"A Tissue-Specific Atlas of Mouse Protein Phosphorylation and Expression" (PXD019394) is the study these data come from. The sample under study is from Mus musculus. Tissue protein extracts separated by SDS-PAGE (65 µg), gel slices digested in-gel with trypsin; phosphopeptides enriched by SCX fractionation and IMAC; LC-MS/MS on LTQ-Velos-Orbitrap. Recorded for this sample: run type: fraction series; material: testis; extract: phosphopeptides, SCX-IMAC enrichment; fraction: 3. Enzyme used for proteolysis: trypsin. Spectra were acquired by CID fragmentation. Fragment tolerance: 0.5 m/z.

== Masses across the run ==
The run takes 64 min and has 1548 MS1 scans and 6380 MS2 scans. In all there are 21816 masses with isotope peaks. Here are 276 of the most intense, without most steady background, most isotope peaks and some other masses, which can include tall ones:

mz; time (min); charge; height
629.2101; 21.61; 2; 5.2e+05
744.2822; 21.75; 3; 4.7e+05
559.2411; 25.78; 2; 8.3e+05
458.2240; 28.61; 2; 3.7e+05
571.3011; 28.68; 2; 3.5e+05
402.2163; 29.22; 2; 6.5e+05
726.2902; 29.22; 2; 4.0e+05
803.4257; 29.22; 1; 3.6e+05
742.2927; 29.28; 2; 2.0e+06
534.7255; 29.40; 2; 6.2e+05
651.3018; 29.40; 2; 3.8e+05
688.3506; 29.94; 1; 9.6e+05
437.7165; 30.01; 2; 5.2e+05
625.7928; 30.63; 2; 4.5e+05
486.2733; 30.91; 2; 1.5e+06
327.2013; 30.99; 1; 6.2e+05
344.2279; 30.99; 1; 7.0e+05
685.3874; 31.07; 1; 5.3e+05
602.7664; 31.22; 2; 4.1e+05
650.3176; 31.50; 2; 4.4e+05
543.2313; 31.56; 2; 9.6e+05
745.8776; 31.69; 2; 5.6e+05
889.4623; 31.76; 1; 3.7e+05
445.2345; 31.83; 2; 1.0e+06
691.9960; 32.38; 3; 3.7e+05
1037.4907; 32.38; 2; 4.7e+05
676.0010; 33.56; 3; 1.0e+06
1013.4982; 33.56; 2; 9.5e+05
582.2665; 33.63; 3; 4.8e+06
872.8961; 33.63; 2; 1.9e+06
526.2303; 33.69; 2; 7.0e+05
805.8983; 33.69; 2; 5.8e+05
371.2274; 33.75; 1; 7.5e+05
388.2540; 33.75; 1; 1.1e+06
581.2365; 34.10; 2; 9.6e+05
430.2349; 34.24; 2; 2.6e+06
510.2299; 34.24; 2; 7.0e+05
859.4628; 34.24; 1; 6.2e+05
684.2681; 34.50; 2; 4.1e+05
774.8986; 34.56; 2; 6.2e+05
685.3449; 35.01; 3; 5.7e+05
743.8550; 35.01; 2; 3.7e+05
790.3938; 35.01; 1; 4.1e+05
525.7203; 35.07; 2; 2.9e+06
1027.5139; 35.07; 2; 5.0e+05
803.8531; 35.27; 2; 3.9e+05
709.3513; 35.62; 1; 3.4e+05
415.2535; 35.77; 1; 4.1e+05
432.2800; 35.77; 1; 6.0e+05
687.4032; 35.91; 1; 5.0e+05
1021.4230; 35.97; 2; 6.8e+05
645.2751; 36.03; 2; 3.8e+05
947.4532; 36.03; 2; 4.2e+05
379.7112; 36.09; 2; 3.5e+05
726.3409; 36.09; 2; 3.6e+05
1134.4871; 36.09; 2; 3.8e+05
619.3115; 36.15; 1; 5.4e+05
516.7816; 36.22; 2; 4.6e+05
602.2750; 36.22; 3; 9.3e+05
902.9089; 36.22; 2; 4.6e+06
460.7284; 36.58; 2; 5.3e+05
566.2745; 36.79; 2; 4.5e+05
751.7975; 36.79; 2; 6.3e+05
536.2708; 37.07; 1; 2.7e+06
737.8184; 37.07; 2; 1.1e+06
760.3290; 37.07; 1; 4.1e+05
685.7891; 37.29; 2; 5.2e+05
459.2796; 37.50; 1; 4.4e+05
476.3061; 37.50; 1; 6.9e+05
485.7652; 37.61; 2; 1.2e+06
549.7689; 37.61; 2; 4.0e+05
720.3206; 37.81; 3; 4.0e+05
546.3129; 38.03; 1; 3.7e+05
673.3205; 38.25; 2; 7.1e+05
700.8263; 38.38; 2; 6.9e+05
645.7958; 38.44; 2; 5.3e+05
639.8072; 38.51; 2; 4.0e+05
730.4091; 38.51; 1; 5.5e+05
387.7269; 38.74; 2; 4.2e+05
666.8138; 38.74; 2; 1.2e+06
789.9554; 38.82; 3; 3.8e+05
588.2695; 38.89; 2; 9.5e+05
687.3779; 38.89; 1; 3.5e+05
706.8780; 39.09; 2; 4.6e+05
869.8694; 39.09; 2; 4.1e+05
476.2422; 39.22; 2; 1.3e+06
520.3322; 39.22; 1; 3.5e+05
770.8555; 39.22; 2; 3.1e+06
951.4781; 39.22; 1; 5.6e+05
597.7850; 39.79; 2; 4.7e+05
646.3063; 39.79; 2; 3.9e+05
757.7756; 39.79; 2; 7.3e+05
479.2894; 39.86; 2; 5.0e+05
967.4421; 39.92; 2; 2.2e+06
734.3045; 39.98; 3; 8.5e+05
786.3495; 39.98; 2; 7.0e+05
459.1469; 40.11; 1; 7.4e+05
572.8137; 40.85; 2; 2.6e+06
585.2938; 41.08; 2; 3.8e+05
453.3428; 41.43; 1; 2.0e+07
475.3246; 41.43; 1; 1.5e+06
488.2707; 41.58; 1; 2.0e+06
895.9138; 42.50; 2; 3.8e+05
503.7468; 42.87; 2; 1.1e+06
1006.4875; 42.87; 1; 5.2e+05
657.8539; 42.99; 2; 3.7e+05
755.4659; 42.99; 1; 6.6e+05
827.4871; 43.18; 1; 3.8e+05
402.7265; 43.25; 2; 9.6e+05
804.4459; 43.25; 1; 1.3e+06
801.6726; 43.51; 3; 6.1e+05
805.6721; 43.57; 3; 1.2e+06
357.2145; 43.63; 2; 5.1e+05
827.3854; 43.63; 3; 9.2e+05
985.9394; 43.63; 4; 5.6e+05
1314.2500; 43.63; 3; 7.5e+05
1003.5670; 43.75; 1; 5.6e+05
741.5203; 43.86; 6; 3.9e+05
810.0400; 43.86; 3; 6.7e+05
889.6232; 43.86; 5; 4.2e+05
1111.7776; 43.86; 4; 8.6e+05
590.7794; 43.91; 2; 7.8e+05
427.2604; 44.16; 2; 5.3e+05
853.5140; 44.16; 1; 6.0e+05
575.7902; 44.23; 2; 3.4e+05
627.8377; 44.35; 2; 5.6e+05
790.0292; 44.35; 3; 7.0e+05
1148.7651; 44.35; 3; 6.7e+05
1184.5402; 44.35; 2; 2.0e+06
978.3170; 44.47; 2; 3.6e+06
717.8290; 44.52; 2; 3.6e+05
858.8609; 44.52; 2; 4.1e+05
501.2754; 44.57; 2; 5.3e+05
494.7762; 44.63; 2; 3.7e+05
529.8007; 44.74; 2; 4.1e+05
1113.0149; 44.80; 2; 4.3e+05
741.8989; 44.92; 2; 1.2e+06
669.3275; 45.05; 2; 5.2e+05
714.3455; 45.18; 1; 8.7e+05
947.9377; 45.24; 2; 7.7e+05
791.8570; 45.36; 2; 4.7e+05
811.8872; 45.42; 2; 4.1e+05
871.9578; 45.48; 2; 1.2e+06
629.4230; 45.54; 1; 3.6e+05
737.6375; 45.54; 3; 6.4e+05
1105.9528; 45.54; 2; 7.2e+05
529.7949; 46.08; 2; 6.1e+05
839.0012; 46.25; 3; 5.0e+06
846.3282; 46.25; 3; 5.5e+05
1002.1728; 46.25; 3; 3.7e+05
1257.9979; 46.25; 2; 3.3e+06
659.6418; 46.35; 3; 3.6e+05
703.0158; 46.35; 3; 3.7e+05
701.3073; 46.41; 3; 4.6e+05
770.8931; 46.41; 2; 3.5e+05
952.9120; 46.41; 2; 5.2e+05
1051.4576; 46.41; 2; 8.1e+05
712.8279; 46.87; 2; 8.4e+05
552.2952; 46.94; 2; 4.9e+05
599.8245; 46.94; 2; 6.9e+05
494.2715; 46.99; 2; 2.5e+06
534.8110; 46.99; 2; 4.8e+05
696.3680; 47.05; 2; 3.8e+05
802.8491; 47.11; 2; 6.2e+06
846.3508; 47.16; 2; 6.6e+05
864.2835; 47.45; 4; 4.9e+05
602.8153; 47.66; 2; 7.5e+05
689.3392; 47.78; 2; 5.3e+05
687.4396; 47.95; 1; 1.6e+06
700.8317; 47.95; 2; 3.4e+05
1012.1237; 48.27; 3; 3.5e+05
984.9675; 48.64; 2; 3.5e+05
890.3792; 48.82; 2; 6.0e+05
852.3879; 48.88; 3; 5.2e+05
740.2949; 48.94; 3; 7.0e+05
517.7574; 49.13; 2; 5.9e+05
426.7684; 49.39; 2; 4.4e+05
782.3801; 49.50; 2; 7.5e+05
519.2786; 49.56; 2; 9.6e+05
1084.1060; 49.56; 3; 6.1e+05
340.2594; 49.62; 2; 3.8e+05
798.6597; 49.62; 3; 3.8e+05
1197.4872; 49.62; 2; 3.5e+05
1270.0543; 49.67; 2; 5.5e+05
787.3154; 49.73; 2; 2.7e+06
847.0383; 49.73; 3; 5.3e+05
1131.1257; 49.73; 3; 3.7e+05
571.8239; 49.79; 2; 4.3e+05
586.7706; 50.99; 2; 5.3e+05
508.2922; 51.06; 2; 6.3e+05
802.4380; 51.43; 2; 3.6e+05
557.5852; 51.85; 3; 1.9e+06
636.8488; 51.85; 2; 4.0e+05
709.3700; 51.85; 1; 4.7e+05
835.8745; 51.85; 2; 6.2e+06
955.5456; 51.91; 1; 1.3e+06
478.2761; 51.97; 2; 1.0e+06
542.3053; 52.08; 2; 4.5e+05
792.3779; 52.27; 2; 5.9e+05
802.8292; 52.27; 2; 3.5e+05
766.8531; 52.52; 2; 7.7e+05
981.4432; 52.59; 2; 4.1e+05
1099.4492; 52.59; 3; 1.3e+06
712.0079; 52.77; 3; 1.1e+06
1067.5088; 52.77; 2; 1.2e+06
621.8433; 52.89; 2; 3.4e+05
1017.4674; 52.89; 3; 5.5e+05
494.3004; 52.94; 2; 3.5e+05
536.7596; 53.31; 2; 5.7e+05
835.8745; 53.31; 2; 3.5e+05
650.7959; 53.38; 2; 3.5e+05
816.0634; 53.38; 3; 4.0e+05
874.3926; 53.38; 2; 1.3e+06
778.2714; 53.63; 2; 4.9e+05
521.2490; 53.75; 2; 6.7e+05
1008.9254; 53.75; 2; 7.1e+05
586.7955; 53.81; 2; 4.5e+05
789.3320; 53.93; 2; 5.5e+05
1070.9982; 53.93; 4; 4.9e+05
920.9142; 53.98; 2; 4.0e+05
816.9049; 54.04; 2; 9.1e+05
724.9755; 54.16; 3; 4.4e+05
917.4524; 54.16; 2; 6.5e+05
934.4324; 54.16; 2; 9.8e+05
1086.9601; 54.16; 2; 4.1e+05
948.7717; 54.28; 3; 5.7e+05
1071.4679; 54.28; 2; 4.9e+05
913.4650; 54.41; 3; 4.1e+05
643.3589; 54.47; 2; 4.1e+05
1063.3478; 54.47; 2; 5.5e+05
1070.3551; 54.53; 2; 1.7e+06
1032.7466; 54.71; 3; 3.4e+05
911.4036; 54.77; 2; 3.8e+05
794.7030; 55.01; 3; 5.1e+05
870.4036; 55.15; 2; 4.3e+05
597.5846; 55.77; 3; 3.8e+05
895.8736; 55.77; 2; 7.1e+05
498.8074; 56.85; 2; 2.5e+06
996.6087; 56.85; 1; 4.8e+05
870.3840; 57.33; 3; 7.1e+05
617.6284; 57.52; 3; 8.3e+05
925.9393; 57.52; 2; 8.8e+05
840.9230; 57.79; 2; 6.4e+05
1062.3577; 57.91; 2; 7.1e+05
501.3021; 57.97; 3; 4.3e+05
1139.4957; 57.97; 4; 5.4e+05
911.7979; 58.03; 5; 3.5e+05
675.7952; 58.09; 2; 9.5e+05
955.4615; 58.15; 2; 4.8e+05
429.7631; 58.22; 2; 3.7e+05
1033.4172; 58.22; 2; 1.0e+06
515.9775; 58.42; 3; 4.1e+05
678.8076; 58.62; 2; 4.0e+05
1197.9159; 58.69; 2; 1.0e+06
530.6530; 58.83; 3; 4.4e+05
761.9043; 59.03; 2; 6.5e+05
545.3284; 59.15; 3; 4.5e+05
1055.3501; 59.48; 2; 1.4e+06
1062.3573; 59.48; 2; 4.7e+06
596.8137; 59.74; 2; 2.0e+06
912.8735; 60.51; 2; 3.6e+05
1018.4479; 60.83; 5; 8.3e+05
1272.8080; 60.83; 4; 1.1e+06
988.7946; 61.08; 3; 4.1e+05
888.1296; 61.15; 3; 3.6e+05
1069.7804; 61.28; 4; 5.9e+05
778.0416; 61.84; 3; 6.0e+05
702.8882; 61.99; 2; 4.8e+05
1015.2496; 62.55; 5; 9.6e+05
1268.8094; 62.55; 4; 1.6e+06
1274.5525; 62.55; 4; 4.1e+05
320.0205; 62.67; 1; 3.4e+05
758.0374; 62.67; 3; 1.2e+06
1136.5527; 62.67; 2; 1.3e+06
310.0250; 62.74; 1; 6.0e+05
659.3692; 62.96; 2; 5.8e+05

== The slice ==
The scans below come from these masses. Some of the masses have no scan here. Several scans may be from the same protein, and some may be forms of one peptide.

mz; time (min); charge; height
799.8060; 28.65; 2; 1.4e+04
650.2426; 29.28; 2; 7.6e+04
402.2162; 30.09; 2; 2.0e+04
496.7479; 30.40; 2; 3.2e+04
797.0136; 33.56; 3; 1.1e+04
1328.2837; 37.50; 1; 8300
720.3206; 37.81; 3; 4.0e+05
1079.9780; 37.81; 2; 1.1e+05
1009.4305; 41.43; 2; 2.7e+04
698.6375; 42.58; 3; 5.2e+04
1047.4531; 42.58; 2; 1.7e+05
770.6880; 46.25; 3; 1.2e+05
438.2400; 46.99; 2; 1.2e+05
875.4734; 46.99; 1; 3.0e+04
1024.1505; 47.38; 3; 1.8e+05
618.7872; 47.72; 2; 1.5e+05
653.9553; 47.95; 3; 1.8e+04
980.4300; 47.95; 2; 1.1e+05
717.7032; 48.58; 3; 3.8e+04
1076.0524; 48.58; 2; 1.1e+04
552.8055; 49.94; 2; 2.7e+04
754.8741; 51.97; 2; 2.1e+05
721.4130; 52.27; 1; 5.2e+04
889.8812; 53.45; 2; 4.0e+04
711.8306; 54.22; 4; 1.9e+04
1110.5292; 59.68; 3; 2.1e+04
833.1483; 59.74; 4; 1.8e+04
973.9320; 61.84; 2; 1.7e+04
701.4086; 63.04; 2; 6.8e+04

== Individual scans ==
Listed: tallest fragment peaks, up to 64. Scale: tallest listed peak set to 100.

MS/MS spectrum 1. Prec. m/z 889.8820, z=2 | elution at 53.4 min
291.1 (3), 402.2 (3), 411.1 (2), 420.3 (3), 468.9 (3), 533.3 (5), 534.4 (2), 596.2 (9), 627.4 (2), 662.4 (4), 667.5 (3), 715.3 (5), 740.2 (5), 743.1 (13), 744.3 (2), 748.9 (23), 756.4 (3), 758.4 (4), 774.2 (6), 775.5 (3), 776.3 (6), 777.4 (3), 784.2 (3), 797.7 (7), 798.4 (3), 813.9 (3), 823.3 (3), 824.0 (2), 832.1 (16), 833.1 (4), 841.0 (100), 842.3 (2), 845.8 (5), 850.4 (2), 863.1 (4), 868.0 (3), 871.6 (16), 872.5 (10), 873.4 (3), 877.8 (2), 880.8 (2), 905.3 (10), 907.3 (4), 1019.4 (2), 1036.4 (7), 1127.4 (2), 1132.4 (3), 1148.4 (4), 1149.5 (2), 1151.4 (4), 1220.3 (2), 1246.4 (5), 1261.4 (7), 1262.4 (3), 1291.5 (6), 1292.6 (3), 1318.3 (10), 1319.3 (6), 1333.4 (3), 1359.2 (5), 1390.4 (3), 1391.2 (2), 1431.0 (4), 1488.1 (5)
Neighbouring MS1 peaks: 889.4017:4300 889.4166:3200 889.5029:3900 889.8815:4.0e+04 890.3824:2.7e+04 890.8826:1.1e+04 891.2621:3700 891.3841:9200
Annotation: 291.1 -> y3 +SGK, 420.3 -> y4 +E, 533.3 -> y5 +I, 662.4 -> y6 +E, 776.3 -> y7 +N, 907.3 -> y8 +M, 1036.4 -> y9 +E, 1151.4 -> y10 +D, 1318.3 -> y11 +S(+79.97), 743.1 -> b6, 1246.4 -> b10, 402.2 -> y4-H2O, 758.4 -> y7-H2O, 1220.3 -> y11-H3PO4, 1333.4 -> y12-H3PO4, 748.9 -> y13-H3PO4++, 784.2 -> y14-H3PO4++, 774.2 -> b7-H3PO4, 905.3 -> b8-H3PO4, 1019.4 -> b9-H3PO4, 1148.4 -> b10-H3PO4, 1261.4 -> b11-H3PO4, 1390.4 -> b12-H3PO4, 715.3 -> a6, 841.0 -> p-H3PO4++, 880.8 -> p-H2O++, 534.4 -> y5 iso1, 744.3 -> b6 iso1, 777.4 -> y7 iso1, 1149.5 -> b10-H3PO4 iso1, 1262.4 -> b11-H3PO4 iso1, 1319.3 -> y11 iso1, 1391.2 -> b12-H3PO4 iso1
Assignment: LAYLS(+79.97)DEMNEIESGK (confident)

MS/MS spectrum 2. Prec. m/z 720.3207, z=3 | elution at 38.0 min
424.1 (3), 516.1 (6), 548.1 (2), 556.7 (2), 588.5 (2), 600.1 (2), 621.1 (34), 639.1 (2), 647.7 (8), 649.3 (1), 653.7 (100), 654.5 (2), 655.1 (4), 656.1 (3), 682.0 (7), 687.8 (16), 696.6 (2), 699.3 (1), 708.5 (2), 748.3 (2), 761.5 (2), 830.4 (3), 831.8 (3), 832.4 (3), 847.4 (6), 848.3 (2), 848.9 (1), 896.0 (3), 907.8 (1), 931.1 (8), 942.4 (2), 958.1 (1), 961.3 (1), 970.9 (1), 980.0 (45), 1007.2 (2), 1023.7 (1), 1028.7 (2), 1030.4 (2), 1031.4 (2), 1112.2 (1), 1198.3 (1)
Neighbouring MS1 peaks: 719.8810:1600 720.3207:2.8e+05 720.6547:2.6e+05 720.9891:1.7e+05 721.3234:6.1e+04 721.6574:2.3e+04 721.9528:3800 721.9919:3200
Annotation: 847.4 -> y7, 600.1 -> y10++ +S(+79.97)PS, 831.8 -> y14++, 896.0 -> y15++ +K, 980.0 -> y17++ +PA, 653.7 -> y17+++, 931.1 -> y17-H3PO4++, 621.1 -> y17-H3PO4+++, 516.1 -> b10-H3PO4++, 687.8 -> p-H3PO4+++
Assignment: LSPAKS(+79.97)PSLS(+79.97)PSPPS(+79.97)PIEK (likely) / LSPAKS(+79.97)PSLS(+79.97)PS(+79.97)PPSPIEK (unlikely) / LSPAKS(+79.97)PSLSPS(+79.97)PPS(+79.97)PIEK (unlikely)

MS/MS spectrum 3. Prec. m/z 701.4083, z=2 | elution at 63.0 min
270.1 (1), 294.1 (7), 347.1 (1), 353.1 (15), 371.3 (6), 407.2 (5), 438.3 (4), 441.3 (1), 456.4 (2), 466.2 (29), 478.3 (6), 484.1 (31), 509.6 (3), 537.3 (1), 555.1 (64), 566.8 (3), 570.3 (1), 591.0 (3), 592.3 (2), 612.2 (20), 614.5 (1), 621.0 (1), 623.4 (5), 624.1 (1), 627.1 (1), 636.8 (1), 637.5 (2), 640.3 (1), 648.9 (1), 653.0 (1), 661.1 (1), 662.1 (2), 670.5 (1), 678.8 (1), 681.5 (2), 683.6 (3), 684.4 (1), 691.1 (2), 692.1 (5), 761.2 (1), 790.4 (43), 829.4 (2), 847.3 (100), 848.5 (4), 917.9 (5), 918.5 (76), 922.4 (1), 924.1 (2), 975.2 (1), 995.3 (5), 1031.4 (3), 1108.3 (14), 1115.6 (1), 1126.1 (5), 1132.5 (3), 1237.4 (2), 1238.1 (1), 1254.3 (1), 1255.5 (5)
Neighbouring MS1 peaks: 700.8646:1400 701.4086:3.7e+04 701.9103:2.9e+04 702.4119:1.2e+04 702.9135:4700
Annotation: 478.3 -> y3 +RM(+15.99)R, 847.3 -> y6 +QLQ, 918.5 -> y7 +A, 1031.4 -> y8 +L, 1132.5 -> y9 +T, 566.8 -> y9++, 623.4 -> y10++ +L, 371.3 -> b3 +RLT, 484.1 -> b4 +L, 555.1 -> b5 +A, 353.1 -> b3-H2O, 466.2 -> b4-H2O, 456.4 -> a4, 848.5 -> y6 iso1
Assignment: RLTLAQLQRM(+15.99)R (confident)

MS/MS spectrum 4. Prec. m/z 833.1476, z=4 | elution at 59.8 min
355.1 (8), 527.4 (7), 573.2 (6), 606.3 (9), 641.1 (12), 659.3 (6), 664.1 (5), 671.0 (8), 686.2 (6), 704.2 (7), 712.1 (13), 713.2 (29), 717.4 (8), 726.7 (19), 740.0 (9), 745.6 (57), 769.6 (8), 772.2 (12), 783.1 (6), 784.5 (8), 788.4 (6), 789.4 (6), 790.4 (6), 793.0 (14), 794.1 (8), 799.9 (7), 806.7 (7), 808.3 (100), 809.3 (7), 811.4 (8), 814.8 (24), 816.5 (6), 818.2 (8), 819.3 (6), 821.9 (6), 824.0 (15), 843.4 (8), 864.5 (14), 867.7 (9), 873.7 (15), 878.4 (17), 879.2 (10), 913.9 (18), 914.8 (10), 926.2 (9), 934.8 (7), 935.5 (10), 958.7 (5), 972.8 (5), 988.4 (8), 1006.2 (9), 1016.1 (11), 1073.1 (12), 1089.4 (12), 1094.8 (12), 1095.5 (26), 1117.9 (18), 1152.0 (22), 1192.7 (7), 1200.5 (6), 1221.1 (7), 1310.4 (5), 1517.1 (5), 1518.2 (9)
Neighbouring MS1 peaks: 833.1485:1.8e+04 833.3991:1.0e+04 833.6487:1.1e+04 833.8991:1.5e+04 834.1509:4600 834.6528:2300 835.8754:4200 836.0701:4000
Annotation: 527.4 -> y9++, 606.3 -> y11++ +AS, 878.4 -> y17++, 913.9 -> y18++ +A, 671.0 -> y20+++ +PS, 1089.4 -> y21++ +S(+79.97), 726.7 -> y21+++, 1117.9 -> y22++ +G, 745.6 -> y22+++, 793.0 -> y24+++ +AA, 934.8 -> y28+++, 641.1 -> b6, 712.1 -> b7 +A, 811.4 -> y7-NH3, 935.5 -> b9-H2O, 1006.2 -> y20++ or b10-H2O, 1095.5 -> b11 or b23++, 808.3 -> p-H3PO4++++
Assignment: (+42.01)-ADEVALALQAAGS(+79.97)PSAAAAMEAASQPADEPLRK (probable)

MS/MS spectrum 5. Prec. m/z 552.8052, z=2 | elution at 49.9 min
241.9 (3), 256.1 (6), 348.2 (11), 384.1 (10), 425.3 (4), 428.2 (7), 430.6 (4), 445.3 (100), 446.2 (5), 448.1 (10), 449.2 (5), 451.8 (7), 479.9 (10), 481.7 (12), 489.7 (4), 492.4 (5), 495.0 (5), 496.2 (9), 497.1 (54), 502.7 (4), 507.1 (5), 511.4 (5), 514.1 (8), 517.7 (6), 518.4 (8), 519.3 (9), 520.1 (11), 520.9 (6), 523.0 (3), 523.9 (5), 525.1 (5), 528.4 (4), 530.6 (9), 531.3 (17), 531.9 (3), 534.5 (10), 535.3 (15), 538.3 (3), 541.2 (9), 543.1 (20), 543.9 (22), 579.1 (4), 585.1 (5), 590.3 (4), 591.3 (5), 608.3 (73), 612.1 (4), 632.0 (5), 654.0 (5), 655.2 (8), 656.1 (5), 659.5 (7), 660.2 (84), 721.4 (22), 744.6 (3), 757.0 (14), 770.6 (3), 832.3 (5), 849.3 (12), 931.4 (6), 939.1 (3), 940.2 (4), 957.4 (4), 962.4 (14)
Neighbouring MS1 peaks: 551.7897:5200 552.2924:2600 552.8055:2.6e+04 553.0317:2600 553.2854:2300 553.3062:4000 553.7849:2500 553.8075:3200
Annotation: 348.2 -> y3 +SNK, 445.3 -> y4 +P, 608.3 -> y5 +Y, 721.4 -> y6 +L, 849.3 -> y7 +Q, 962.4 -> y8 +L, 481.7 -> y8++, 256.1 -> b2 +(+43.01)-VL, 384.1 -> b3 +Q, 497.1 -> b4 +L, 660.2 -> b5 +Y, 590.3 -> y5-H2O, 832.3 -> y7-NH3, 543.9 -> p-H2O++, 446.2 -> y4 iso1
Assignment: (+43.01)-VLQLYPSNK (probable)

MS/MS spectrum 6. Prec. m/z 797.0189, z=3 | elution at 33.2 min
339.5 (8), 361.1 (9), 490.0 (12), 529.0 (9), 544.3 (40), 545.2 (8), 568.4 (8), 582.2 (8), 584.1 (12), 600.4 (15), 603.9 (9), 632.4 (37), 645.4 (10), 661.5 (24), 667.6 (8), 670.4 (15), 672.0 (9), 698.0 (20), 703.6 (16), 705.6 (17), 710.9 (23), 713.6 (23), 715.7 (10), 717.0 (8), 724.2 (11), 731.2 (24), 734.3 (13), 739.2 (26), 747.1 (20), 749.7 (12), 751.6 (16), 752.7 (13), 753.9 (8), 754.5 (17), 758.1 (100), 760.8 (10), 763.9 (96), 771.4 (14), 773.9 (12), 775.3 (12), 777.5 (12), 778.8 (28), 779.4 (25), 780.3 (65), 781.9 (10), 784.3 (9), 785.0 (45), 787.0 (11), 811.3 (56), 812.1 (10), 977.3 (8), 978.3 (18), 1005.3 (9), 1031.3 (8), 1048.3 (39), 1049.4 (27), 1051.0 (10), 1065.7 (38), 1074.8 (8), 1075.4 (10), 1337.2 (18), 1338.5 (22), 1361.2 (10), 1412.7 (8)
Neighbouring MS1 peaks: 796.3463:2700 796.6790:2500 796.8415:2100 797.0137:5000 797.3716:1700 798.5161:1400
Annotation: 785.0 -> y5, 747.1 -> y11++, 1051.0 -> y16++, 784.3 -> b7, 568.4 -> b10++ +LAS(+79.97), 632.4 -> b11++ +K, 1048.3 -> b17++, 698.0 -> y11-H3PO4++, 753.9 -> b14-H3PO4++, 763.9 -> p-H3PO4+++
Assignment: STTISMYLAS(+79.97)KLVET(+79.97)M(+15.99)YFK (unlikely) / STTISMYLAS(+79.97)KLVETM(+15.99)Y(+79.97)FK (unlikely)

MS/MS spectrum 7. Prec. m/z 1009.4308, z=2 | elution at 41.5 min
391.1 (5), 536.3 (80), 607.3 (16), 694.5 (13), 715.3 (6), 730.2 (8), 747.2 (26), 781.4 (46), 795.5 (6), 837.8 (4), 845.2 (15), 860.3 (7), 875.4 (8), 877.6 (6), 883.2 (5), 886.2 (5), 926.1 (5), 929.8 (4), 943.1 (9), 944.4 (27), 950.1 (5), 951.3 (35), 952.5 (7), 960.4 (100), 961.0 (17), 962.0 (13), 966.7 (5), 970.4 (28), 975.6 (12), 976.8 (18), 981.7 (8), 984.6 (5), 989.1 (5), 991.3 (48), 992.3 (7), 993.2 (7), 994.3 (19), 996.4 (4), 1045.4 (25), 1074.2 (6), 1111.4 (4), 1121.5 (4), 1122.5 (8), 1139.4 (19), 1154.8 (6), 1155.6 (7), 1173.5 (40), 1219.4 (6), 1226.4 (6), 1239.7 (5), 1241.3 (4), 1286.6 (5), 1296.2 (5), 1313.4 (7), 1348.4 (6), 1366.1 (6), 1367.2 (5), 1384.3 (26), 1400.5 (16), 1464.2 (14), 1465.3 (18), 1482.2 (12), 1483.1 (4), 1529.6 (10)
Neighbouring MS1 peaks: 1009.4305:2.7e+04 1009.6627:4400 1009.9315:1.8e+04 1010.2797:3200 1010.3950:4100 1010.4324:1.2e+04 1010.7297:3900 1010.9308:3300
Annotation: 536.3 -> y4, 607.3 -> y5 +A, 694.5 -> y6 +S, 781.4 -> y7 +S, 944.4 -> y8 +Y, 1045.4 -> y9 +T, 1173.5 -> y10 +Q, 1286.6 -> y11 +I, 1400.5 -> y12 +N, 1529.6 -> y13 +E, 926.1 -> y16++ +ASY, 845.2 -> b7, 1074.2 -> b9 +QT, 1155.6 -> y10-H2O, 391.1 -> b4-H3PO4, 715.3 -> b6-NH3, 747.2 -> b7-H3PO4, 875.4 -> b8-H3PO4, 1139.4 -> b10-H3PO4, 1219.4 -> b10-H2O, 1226.4 -> b11-H3PO4, 1313.4 -> b12-H3PO4, 960.4 -> p-H3PO4++
Assignment: S(+79.97)ASYENIQTYSSAPYTR (likely) / SAS(+79.97)YENIQTYSSAPYTR (unlikely)

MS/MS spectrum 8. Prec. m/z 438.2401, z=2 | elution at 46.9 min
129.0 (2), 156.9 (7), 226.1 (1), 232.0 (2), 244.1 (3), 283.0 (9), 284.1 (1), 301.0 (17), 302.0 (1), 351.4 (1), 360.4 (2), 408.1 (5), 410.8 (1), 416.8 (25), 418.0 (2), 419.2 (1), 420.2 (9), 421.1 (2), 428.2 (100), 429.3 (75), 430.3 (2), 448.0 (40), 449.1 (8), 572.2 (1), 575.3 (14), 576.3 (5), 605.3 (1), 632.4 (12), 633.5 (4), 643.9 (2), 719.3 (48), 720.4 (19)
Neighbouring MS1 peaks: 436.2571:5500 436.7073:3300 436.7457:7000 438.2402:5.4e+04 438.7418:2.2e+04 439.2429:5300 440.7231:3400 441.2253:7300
Annotation: 232.0 -> y2 +GR, 428.2 -> y4 +PV, 575.3 -> y5 +F, 632.4 -> y6 +G, 719.3 -> y7 +S, 156.9 -> b1 +(+43.01)-I, 244.1 -> b2 +S, 301.0 -> b3 +G, 448.0 -> b4 +F, 283.0 -> b3-H2O, 420.2 -> a4, 449.1 -> b4 iso1, 576.3 -> y5 iso1, 633.5 -> y6 iso1, 720.4 -> y7 iso1
Assignment: (+43.01)-ISGFPVGR (probable)

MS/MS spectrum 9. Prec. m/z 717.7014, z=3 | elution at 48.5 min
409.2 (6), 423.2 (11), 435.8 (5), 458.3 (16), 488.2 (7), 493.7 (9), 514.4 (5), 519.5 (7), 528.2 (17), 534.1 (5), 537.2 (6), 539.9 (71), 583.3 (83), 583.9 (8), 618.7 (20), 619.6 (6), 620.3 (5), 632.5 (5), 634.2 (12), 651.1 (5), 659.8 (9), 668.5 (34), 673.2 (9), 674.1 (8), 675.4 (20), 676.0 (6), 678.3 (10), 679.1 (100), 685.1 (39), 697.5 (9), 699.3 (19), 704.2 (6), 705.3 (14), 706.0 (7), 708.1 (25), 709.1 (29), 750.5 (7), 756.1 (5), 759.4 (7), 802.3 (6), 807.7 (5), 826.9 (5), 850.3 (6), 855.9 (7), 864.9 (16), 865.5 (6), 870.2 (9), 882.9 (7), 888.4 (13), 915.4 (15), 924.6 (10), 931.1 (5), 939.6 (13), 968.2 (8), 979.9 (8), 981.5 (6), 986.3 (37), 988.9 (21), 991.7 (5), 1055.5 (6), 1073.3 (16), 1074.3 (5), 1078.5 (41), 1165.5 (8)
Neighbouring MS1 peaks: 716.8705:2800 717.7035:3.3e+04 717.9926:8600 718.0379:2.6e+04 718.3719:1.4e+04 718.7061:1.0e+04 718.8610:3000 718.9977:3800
Annotation: 924.6 -> y8, 981.5 -> y9 +G, 1078.5 -> y10 +P, 539.9 -> y10++, 1165.5 -> y11 +S, 583.3 -> y11++, 618.7 -> y12++ +A, 675.4 -> y13++ +L, 759.4 -> y15++ +PA, 864.9 -> y17++ +PN, 423.2 -> b4, 634.2 -> b6 +PN, 802.3 -> b8 +PA, 915.4 -> b9 +L, 458.3 -> b9++, 986.3 -> b10 +A, 493.7 -> b10++, 1073.3 -> b11 +S, 882.9 -> b18++, 939.6 -> b19++ +L, 988.9 -> b20++ +V, 704.2 -> b8-H3PO4, 888.4 -> b10-H3PO4, 488.2 -> b11-H3PO4++, 528.2 -> b11-H2O++, 685.1 -> p-H3PO4+++, 1074.3 -> b11 iso1
Assignment: SS(+79.97)PAPNPALASPGPAQLQLVR (probable) / S(+79.97)SPAPNPALASPGPAQLQLVR (unlikely)

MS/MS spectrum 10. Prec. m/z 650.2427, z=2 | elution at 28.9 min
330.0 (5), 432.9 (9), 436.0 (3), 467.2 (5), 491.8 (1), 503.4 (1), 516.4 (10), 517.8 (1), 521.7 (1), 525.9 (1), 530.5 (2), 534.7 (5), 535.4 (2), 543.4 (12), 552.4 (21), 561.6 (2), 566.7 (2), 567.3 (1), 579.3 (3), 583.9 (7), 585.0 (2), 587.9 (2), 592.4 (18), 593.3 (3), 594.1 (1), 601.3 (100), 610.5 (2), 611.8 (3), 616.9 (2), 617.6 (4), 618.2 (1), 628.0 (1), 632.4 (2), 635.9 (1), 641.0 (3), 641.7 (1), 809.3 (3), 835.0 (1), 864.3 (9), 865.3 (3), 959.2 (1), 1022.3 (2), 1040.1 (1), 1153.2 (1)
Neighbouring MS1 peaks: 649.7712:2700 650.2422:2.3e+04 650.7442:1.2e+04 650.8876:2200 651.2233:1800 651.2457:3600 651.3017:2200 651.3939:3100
Annotation: 864.3 -> y7, 432.9 -> y7++, 516.4 -> y8++ +S(+79.97), 566.7 -> y9++ +T, 436.0 -> b3 +S(+79.97)TS(+79.97), 467.2 -> y8-H3PO4++, 601.3 -> p-H3PO4++, 865.3 -> y7 iso1
Assignment: S(+79.97)TS(+79.97)PS(+79.97)PSRLK (probable) / S(+79.97)TS(+79.97)PSPS(+79.97)RLK (unlikely)

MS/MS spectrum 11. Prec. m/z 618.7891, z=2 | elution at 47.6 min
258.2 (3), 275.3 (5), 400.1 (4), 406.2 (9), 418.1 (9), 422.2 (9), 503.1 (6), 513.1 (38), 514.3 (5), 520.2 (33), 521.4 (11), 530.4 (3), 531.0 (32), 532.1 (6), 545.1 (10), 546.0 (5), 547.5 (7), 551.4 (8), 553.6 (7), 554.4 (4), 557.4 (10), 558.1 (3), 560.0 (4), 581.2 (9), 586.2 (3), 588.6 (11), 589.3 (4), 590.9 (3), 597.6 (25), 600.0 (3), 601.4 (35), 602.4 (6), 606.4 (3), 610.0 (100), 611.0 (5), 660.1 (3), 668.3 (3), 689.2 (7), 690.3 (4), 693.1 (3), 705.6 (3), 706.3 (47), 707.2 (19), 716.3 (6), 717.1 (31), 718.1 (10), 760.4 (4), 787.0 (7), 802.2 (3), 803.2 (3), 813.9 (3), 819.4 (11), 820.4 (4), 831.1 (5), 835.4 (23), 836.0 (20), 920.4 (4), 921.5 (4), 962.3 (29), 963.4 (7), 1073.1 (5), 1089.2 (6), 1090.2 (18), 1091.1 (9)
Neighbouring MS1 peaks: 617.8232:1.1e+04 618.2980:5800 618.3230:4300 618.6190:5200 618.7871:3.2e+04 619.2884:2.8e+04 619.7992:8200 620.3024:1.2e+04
Annotation: 275.3 -> y2 +QK, 406.2 -> y3 +M, 520.2 -> y4 +N, 706.3 -> y5 +W, 819.4 -> y6 +L, 920.4 -> y7 +T, 418.1 -> b4, 531.0 -> b5 +L, 717.1 -> b6 +W, 962.3 -> b8 +NM, 1090.2 -> b9 +Q, 400.1 -> b4-H2O, 513.1 -> b5-H2O, 610.0 -> p-H2O++, 521.4 -> y4 iso1, 532.1 -> b5 iso1, 707.2 -> y5 iso1, 718.1 -> b6 iso1, 820.4 -> y6 iso1, 963.4 -> b8 iso1, 1091.1 -> b9 iso1
Assignment: (+43.01)-SADTLWNMQK (probable)

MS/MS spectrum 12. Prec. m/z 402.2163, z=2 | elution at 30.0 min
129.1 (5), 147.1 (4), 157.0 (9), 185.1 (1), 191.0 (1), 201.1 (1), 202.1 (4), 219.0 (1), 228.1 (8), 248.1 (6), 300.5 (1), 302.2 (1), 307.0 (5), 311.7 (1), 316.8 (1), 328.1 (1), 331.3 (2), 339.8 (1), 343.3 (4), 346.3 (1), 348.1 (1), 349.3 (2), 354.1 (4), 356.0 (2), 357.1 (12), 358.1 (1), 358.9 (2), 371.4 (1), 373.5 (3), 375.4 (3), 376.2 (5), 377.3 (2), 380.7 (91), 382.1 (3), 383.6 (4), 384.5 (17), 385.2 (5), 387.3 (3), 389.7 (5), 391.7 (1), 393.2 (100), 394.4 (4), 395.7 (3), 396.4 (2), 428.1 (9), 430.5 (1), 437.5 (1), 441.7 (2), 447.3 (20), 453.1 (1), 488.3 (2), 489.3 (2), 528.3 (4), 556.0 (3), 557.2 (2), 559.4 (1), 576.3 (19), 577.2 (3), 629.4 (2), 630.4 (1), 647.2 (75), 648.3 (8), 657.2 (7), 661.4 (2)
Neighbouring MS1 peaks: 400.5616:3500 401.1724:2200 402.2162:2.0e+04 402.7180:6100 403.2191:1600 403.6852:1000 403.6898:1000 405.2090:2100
Annotation: 147.1 -> y1 +K, 248.1 -> y2 +T, 376.2 -> y3 +Q, 447.3 -> y4 +A, 576.3 -> y5 +E, 647.2 -> y6 +A, 157.0 -> b1 +(+43.01)-L, 228.1 -> b2 +A, 357.1 -> b3 +E, 428.1 -> b4 +A, 657.2 -> b6 +QT, 393.2 -> p-H2O++, 577.2 -> y5 iso1, 648.3 -> y6 iso1
Assignment: (+43.01)-LAEAQTK (probable)

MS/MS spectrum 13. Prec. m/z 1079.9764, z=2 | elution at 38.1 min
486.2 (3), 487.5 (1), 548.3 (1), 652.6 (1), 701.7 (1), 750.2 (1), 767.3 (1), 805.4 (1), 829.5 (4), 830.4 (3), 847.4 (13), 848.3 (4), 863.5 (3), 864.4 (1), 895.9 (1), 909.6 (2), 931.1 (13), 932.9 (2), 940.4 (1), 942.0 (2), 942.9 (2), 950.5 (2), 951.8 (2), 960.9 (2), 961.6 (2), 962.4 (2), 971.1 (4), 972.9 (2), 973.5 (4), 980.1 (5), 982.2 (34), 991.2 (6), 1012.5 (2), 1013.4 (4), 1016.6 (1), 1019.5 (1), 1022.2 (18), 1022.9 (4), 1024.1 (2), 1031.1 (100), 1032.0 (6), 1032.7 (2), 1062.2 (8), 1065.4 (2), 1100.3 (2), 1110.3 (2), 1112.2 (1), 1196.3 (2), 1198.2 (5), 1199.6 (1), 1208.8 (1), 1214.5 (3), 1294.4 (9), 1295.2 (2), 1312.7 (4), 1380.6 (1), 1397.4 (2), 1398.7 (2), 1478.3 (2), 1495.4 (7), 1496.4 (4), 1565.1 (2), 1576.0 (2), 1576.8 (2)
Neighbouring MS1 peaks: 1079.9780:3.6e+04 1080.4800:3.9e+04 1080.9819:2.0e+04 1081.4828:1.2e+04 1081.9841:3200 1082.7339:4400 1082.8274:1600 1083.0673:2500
Annotation: 486.2 -> y4, 847.4 -> y7 +PPS(+79.97), 1198.2 -> y10 +SPS(+79.97), 1495.4 -> y13 +PSL, 980.1 -> y17++, 1312.7 -> b12, 1013.4 -> y9-H3PO4, 1397.4 -> y13-H3PO4, 863.5 -> b9-H3PO4, 950.5 -> b10-H3PO4, 1214.5 -> b12-H3PO4, 931.1 -> y17-H3PO4++ or y16++, 1294.4 -> b12-H2O or y11-NH3, 1031.1 -> p-H3PO4++, 864.4 -> b9-H3PO4 iso1, 1496.4 -> y13 iso1
Assignment: LSPAKS(+79.97)PSLSPS(+79.97)PPS(+79.97)PIEK (likely) / LSPAKS(+79.97)PSLS(+79.97)PSPPS(+79.97)PIEK (unlikely) / LS(+79.97)PAKSPSLSPS(+79.97)PPS(+79.97)PIEK (unlikely)

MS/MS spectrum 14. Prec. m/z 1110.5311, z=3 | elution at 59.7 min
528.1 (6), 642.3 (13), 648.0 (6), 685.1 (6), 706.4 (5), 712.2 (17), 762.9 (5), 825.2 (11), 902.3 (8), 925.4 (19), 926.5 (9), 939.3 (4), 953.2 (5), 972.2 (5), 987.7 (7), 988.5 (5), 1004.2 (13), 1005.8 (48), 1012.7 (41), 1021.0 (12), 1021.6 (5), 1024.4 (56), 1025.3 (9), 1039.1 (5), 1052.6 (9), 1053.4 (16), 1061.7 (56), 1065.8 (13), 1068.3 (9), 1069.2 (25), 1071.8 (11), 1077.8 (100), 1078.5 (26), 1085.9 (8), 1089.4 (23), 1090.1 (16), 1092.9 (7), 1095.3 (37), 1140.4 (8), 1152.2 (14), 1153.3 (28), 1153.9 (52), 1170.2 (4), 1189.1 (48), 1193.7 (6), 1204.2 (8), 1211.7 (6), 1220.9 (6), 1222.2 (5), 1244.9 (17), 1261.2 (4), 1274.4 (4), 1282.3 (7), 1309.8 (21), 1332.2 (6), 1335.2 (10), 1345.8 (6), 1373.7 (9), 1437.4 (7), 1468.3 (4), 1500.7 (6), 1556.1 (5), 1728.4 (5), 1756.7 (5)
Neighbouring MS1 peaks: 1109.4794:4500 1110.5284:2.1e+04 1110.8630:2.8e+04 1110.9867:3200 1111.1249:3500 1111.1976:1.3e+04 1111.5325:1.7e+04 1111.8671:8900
Annotation: 642.3 -> y5, 925.4 -> y8 +PAD, 1053.4 -> y9 +Q, 706.4 -> y13++, 1005.8 -> y20++, 1089.4 -> y21++ +S(+79.97), 1153.3 -> y23++ +AG, 1189.1 -> y24++ +A, 1309.8 -> y26++ +LQ, 528.1 -> b5, 712.2 -> b7 +LA, 953.2 -> b9 +LQ, 1069.2 -> y22-H3PO4++, 1204.2 -> y25-H3PO4++, 1078.5 -> b11-NH3, 1090.1 -> b24-H3PO4++, 1024.4 -> b10 or b21++, 1095.3 -> b23++ or b11, 1077.8 -> p-H3PO4+++, 926.5 -> y8 iso1
Assignment: (+42.01)-ADEVALALQAAGS(+79.97)PSAAAAMEAASQPADEPLRK (confident)

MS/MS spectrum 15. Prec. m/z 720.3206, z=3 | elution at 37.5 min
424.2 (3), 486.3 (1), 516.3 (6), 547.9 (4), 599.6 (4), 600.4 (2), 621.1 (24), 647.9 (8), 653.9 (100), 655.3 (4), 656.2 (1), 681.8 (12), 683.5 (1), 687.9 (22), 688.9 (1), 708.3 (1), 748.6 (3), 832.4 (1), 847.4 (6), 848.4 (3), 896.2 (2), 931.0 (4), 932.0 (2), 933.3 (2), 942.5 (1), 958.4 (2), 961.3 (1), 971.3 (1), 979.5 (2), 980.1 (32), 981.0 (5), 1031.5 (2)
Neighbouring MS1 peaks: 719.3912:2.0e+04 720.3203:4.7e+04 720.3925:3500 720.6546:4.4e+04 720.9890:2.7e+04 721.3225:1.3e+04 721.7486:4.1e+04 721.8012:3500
Annotation: 847.4 -> y7, 424.2 -> y7++, 1031.5 -> y9 +PS, 599.6 -> y10++ +S(+79.97), 748.6 -> y13++ +PSL, 980.1 -> y17++, 653.9 -> y17+++, 931.0 -> y17-H3PO4++, 621.1 -> y17-H3PO4+++ or y16+++, 687.9 -> p-H3PO4+++
Assignment: LSPAKS(+79.97)PSLS(+79.97)PSPPS(+79.97)PIEK (possible) / LS(+79.97)PAKSPSLS(+79.97)PSPPS(+79.97)PIEK (unlikely) / LSPAKS(+79.97)PSLS(+79.97)PS(+79.97)PPSPIEK (unlikely)

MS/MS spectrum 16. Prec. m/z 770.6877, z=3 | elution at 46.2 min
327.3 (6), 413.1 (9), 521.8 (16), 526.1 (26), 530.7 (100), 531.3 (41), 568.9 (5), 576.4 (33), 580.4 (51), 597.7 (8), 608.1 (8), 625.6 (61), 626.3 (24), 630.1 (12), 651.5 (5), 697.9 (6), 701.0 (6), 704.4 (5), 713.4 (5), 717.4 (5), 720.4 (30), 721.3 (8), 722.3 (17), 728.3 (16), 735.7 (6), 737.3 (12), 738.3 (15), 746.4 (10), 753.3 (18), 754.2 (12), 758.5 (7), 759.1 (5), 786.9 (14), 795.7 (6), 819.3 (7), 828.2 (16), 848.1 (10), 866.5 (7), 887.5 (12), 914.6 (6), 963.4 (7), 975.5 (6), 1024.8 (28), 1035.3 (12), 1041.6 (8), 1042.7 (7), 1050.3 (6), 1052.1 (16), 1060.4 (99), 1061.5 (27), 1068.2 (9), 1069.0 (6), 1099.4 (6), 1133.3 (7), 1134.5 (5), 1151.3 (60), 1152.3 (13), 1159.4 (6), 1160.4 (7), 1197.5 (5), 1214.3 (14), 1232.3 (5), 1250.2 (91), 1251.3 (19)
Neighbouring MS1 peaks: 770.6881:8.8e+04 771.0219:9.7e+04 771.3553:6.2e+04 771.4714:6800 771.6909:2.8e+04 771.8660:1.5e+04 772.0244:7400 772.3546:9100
Annotation: 720.4 -> y6, 819.3 -> y7 +V, 1060.4 -> y10 +PGS, 530.7 -> y10++, 1159.4 -> y11 +V, 580.4 -> y11++, 630.1 -> y12++ +V, 722.3 -> y14++ +LA, 828.2 -> y16++ +PD, 753.3 -> b7, 1052.1 -> b10 +DLA, 1151.3 -> b11 +V, 576.4 -> b11++, 1250.2 -> b12 +V, 625.6 -> b12++, 746.4 -> b15++ +PGS, 795.7 -> b16++ +V, 975.5 -> b19++ +DDE, 1024.8 -> b20++ +V, 1068.2 -> b21++ +S, 1035.3 -> b10-NH3, 1133.3 -> b11-H2O, 1232.3 -> b12-H2O, 737.3 -> b15-H2O++, 786.9 -> b16-H2O++, 738.3 -> p-H3PO4+++, 721.3 -> y6 iso1, 1061.5 -> y10 iso1, 1134.5 -> b11-H2O iso1, 1152.3 -> b11 iso1, 1251.3 -> b12 iso1
Assignment: SISSS(+79.97)NPDLAVVPGSVDDEVSR (unlikely) / S(+79.97)ISSSNPDLAVVPGSVDDEVSR (unlikely) / SISS(+79.97)SNPDLAVVPGSVDDEVSR (unlikely) / SIS(+79.97)SSNPDLAVVPGSVDDEVSR (unlikely)

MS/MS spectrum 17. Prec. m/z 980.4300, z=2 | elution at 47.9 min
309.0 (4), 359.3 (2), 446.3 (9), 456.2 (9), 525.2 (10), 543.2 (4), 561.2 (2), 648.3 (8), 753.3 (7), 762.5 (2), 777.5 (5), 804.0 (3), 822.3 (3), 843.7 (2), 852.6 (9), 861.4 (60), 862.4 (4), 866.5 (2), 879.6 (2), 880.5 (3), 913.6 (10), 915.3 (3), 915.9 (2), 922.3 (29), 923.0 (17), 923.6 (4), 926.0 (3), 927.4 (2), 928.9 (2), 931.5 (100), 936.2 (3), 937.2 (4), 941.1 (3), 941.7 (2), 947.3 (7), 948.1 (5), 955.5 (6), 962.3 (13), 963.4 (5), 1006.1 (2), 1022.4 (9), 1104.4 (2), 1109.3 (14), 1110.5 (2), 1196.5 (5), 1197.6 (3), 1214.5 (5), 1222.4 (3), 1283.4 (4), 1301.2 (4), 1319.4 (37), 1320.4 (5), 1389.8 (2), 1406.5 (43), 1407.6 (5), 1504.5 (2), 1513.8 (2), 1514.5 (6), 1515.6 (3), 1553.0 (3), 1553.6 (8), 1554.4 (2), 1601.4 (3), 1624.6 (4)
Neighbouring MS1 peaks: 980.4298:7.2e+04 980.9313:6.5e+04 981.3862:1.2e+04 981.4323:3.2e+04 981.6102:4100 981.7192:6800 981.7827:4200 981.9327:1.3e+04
Annotation: 446.3 -> y4, 561.2 -> y5 +D, 648.3 -> y6 +S, 1022.4 -> y9 +C(+57.02)TL, 1109.3 -> y10 +S, 1222.4 -> y11 +I, 1319.4 -> y12 +P, 1406.5 -> y13 +S, 1553.6 -> y14 +F, 777.5 -> y14++, 1624.6 -> y15 +A, 861.4 -> y16++ +P, 1514.5 -> b14, 1601.4 -> b15 +S, 852.6 -> y16-H2O++, 309.0 -> b4-H3PO4, 456.2 -> b5-H3PO4, 753.3 -> b8-H3PO4, 1214.5 -> b12-H3PO4, 931.5 -> p-H3PO4++, 1320.4 -> y12 iso1, 1407.6 -> y13 iso1, 1515.6 -> b14 iso1
Assignment: S(+79.97)APAFSPISC(+57.02)TLSDSPSR (confident)

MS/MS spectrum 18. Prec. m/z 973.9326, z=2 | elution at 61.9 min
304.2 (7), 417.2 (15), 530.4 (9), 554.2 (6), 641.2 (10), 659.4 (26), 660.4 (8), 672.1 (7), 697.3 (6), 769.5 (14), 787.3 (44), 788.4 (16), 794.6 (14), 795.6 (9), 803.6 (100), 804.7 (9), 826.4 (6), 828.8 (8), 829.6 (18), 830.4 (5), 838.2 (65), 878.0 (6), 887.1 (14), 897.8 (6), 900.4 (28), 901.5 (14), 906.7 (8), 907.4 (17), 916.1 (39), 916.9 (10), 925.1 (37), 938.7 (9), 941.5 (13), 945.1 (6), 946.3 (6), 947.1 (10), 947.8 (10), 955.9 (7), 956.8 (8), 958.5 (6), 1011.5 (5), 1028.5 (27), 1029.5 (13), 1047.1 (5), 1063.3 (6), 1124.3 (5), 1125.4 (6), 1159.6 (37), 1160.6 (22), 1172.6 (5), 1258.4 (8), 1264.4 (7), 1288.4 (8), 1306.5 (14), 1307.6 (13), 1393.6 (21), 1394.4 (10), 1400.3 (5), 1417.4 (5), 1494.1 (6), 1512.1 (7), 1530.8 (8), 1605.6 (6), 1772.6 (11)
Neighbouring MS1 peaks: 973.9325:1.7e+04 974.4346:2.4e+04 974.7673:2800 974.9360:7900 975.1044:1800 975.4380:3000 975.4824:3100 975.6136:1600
Annotation: 304.2 -> y2 +ER, 417.2 -> y3 +L, 530.4 -> y4 +L, 659.4 -> y5 +E, 787.3 -> y6 +Q, 900.4 -> y7 +L, 1028.5 -> y8 +Q, 1159.6 -> y9 +M, 1306.5 -> y10 +F, 1393.6 -> y11 +S, 697.3 -> y11++, 1605.6 -> y13 +PD, 803.6 -> y13++, 887.1 -> y14++ +S(+79.97), 554.2 -> b5, 641.2 -> b6 +S, 1047.1 -> b9 +FMQ, 1288.4 -> b11 +LQ, 1417.4 -> b12 +E, 1530.8 -> b13 +L, 1011.5 -> y8-NH3, 794.6 -> y13-H2O++, 838.2 -> y14-H3PO4++, 878.0 -> y14-H2O++, 1400.3 -> b12-NH3, 1772.6 -> b15 or y14, 925.1 -> p-H3PO4++, 660.4 -> y5 iso1, 901.5 -> y7 iso1, 1029.5 -> y8 iso1, 1160.6 -> y9 iso1, 1307.6 -> y10 iso1, 1394.4 -> y11 iso1
Assignment: SSS(+79.97)PDSFMQLQELLER (probable) / SS(+79.97)SPDSFMQLQELLER (unlikely)

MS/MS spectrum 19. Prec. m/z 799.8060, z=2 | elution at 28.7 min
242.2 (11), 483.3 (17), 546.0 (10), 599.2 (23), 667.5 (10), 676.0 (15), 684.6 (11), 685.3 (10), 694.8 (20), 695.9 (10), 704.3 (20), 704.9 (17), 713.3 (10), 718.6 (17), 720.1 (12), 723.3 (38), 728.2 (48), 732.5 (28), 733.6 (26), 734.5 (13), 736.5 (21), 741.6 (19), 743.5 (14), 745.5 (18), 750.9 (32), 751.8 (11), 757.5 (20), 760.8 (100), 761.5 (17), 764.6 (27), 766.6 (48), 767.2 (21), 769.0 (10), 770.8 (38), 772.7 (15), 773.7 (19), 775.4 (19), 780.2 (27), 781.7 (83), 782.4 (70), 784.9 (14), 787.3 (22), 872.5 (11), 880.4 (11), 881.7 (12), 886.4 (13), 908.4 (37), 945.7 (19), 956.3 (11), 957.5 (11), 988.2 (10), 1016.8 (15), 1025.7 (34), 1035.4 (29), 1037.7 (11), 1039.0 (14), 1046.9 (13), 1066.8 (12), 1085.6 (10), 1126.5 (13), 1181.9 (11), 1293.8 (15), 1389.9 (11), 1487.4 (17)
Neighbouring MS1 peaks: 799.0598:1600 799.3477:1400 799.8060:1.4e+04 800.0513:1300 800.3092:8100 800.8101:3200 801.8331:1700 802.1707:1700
Annotation: 723.3 -> y7, 713.3 -> y13++, 546.0 -> b4, 761.5 -> b6 +NT, 1035.4 -> y10-H2O, 743.5 -> b6-H2O
Assignment: (+42.01)-MNEENTDGTNGC(+57.02)SK (probable)

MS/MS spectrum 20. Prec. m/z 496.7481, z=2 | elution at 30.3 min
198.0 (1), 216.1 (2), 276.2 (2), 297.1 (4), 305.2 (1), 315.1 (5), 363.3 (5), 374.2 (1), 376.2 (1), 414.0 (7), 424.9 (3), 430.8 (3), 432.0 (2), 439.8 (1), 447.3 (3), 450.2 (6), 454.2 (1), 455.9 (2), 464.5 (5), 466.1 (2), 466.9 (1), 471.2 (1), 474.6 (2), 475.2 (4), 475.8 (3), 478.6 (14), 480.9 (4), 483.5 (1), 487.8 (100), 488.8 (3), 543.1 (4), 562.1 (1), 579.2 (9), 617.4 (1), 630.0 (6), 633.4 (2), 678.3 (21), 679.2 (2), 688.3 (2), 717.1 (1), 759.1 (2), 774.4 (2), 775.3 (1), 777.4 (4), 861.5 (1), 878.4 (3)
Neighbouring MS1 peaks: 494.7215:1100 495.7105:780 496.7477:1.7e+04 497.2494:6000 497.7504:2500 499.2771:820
Annotation: 363.3 -> y3 +SEK, 450.2 -> y4 +S, 579.2 -> y5 +E, 678.3 -> y6 +V, 777.4 -> y7 +V, 878.4 -> y8 +T, 315.1 -> b3 +(+43.01)-ATV, 414.0 -> b4 +V, 543.1 -> b5 +E, 297.1 -> b3-H2O, 487.8 -> p-H2O++, 679.2 -> y6 iso1
Assignment: (+43.01)-ATVVESSEK (probable)

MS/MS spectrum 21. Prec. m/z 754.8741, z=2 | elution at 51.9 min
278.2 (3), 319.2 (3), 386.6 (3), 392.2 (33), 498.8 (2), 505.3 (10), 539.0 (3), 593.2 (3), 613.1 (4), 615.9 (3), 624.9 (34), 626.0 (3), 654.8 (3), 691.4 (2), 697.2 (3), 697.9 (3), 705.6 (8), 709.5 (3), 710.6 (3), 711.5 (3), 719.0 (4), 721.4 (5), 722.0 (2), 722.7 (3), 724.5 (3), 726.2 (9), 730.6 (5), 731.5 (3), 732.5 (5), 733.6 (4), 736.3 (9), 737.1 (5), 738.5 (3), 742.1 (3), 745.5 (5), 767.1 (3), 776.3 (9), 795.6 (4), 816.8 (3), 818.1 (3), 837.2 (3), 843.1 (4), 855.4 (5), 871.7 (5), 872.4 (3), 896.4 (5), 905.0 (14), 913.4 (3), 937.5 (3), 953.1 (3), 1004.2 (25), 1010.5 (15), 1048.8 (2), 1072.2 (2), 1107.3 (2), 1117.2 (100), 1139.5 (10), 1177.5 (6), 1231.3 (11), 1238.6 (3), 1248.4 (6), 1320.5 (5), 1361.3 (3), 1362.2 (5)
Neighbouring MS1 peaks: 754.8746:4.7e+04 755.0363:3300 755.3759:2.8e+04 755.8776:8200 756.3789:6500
Annotation: 278.2 -> y2 +MK, 392.2 -> y3 +N, 505.3 -> y4 +L, 896.4 -> y7 +YEV, 1010.5 -> y9 +GG, 1139.5 -> y10 +E, 1238.6 -> y11 +V, 613.1 -> b6, 776.3 -> b7 +Y, 1004.2 -> b9 +EV, 1117.2 -> b10 +L, 1231.3 -> b11 +N, 1320.5 -> y12-NH3
Assignment: (+43.01)-QVVEGGYEVLNMK (probable)

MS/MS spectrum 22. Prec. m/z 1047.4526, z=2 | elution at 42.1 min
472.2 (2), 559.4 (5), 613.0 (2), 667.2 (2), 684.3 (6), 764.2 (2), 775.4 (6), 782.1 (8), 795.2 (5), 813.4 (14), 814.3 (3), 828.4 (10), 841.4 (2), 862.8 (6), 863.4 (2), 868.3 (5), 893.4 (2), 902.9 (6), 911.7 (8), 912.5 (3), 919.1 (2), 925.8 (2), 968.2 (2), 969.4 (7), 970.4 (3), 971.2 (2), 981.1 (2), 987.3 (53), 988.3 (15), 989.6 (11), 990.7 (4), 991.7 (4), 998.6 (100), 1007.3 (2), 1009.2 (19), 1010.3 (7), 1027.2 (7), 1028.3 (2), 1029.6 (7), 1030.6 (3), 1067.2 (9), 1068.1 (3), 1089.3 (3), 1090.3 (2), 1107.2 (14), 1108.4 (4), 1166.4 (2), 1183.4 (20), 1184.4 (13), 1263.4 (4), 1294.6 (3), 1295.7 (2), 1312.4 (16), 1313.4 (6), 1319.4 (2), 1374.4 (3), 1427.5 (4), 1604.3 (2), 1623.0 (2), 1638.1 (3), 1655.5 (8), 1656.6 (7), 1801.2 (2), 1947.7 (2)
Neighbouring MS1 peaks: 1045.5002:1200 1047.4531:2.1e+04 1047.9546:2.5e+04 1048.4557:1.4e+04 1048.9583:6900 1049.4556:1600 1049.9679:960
Annotation: 472.2 -> y4, 559.4 -> y5 +S, 775.4 -> y7 +SE, 987.3 -> y9 +PD, 1183.4 -> y11 +PV, 1312.4 -> y12 +E, 1427.5 -> y13 +D, 1655.5 -> y15 +PM, 828.4 -> y15++, 911.7 -> y16++ +S(+79.97), 968.2 -> y17++ +L, 667.2 -> b6, 782.1 -> b7 +D, 1107.2 -> b10 +EPV, 1319.4 -> b12 +PD, 1947.7 -> b18, 969.4 -> y9-H2O, 1166.4 -> y11-NH3, 1294.6 -> y12-H2O, 862.8 -> y16-H3PO4++, 684.3 -> b7-H3PO4, 764.2 -> b7-H2O, 813.4 -> b8-H3PO4, 1009.2 -> b10-H3PO4, 1089.3 -> b10-H2O, 998.6 -> p-H3PO4++, 814.3 -> b8-H3PO4 iso1, 970.4 -> y9-H2O iso1, 988.3 -> y9 iso1, 1010.3 -> b10-H3PO4 iso1, 1108.4 -> b10 iso1, 1184.4 -> y11 iso1, 1295.7 -> y12-H2O iso1, 1313.4 -> y12 iso1, 1656.6 -> y15 iso1
Assignment: ASLS(+79.97)PMDEPVPDSESPVEK (probable)

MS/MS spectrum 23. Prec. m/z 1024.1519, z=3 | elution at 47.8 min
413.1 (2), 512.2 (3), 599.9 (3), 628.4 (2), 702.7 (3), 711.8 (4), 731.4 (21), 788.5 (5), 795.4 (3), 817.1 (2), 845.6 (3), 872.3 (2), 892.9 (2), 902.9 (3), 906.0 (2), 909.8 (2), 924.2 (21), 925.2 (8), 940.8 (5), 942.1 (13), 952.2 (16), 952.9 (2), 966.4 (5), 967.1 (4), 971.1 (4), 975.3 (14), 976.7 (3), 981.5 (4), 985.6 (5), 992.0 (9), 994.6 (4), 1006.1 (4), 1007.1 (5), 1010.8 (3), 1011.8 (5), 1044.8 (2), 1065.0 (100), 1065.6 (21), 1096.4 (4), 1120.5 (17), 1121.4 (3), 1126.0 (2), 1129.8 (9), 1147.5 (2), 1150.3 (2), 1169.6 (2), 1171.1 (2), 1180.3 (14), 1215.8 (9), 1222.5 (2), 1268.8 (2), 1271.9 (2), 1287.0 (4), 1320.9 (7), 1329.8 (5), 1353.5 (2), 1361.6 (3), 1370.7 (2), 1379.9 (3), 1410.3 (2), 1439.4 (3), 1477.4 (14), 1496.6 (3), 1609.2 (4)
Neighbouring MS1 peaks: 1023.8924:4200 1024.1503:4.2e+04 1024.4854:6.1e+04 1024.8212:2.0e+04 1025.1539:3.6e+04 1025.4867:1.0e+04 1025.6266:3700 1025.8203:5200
Annotation: 731.4 -> y14++, 952.2 -> y19++, 1065.0 -> y21++ +PE, 1129.8 -> y22++ +E, 1180.3 -> y23++ +T, 1215.8 -> y24++ +A, 1329.8 -> y26++ +VE, 413.1 -> b4, 1496.6 -> b15, 975.3 -> b20++, 1120.5 -> y22-H2O++, 795.4 -> b8-H2O, 992.0 -> p-H3PO4+++
Assignment: (+42.01)-ATVVVEATEPEPSGSIGNPAASTS(+79.97)PSLSHR (possible) / (+42.01)-ATVVVEATEPEPSGSIGNPAASTSPSLS(+79.97)HR (unlikely) / (+42.01)-ATVVVEATEPEPSGSIGNPAASTSPS(+79.97)LSHR (unlikely) / (+42.01)-ATVVVEATEPEPSGSIGNPAAS(+79.97)TSPSLSHR (unlikely)

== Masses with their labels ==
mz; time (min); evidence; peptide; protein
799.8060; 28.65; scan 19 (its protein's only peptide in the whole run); (+42.01)-MNEENTDGTNGC(+57.02)SK; Rbm46 (rests on one peptide)
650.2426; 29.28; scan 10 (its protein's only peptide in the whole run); S(+79.97)TS(+79.97)PS(+79.97)PSRLK (site uncertain); Snrnp27 (rests on one peptide)
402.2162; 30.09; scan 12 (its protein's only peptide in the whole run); (+43.01)-LAEAQTK; Diablo (or a close relative) (rests on one peptide)
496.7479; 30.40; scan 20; (+43.01)-ATVVESSEK; Ywhag
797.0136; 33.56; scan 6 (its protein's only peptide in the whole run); STTISMYLAS(+79.97)KLVET(+79.97)M(+15.99)YFK (only a guess); Tmem135, if the peptide is right (rests on one peptide)
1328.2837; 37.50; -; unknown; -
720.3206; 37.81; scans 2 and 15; LSPAKS(+79.97)PSLS(+79.97)PSPPS(+79.97)PIEK (site uncertain); Map1b
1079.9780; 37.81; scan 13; LSPAKS(+79.97)PSLSPS(+79.97)PPS(+79.97)PIEK (site uncertain); Map1b
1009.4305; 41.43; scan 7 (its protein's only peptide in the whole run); S(+79.97)ASYENIQTYSSAPYTR (site uncertain); Ttc6 (rests on one peptide)
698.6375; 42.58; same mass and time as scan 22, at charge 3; ASLS(+79.97)PMDEPVPDSESPVEK; Map1b
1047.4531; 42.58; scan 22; ASLS(+79.97)PMDEPVPDSESPVEK; Map1b
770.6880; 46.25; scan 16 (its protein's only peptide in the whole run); SISSS(+79.97)NPDLAVVPGSVDDEVSR (site uncertain); Dock6 (rests on one peptide)
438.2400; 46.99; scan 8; (+43.01)-ISGFPVGR; Ldhc
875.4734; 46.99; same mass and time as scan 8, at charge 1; (+43.01)-ISGFPVGR; Ldhc
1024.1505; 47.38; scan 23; (+42.01)-ATVVVEATEPEPSGSIGNPAASTS(+79.97)PSLSHR (site uncertain); Map1b
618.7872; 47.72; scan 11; (+43.01)-SADTLWNMQK; Ldhc
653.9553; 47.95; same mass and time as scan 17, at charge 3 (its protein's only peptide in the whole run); S(+79.97)APAFSPISC(+57.02)TLSDSPSR; Agbl5 (rests on one peptide)
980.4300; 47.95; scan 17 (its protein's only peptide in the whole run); S(+79.97)APAFSPISC(+57.02)TLSDSPSR; Agbl5 (rests on one peptide)
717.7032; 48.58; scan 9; SS(+79.97)PAPNPALASPGPAQLQLVR (site uncertain); Kank3
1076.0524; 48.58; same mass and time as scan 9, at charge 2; SS(+79.97)PAPNPALASPGPAQLQLVR (site uncertain); Kank3
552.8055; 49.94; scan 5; (+43.01)-VLQLYPSNK; Fkbp4
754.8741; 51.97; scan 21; (+43.01)-QVVEGGYEVLNMK; Ldhc
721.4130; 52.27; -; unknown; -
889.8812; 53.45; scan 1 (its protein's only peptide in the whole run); LAYLS(+79.97)DEMNEIESGK; Dis3 (rests on one peptide)
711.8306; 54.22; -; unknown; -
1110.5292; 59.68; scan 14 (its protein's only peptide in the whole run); (+42.01)-ADEVALALQAAGS(+79.97)PSAAAAMEAASQPADEPLRK; Sirt1 (rests on one peptide)
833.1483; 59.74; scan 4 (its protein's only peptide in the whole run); (+42.01)-ADEVALALQAAGS(+79.97)PSAAAAMEAASQPADEPLRK; Sirt1 (rests on one peptide)
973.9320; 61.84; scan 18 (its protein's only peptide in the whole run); SSS(+79.97)PDSFMQLQELLER (site uncertain); Bend2 (rests on one peptide)
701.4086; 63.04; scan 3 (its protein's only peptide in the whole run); RLTLAQLQRM(+15.99)R; Plekhg6 (rests on one peptide)

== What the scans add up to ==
- Scans 2, 13, 22 and 23: 3 peptides of Microtubule-associated protein 1B (Map1b, P14873). These scans cover residues 2-31, 1246-1264 and 1370-1388 of its 2464 residues. Scan 15 may belong here too.
- Scans 8, 11 and 21: 3 peptides of L-lactate dehydrogenase C chain (Ldhc, P00342). These scans cover residues 150-157, 233-245 and 319-328 of its 332 residues.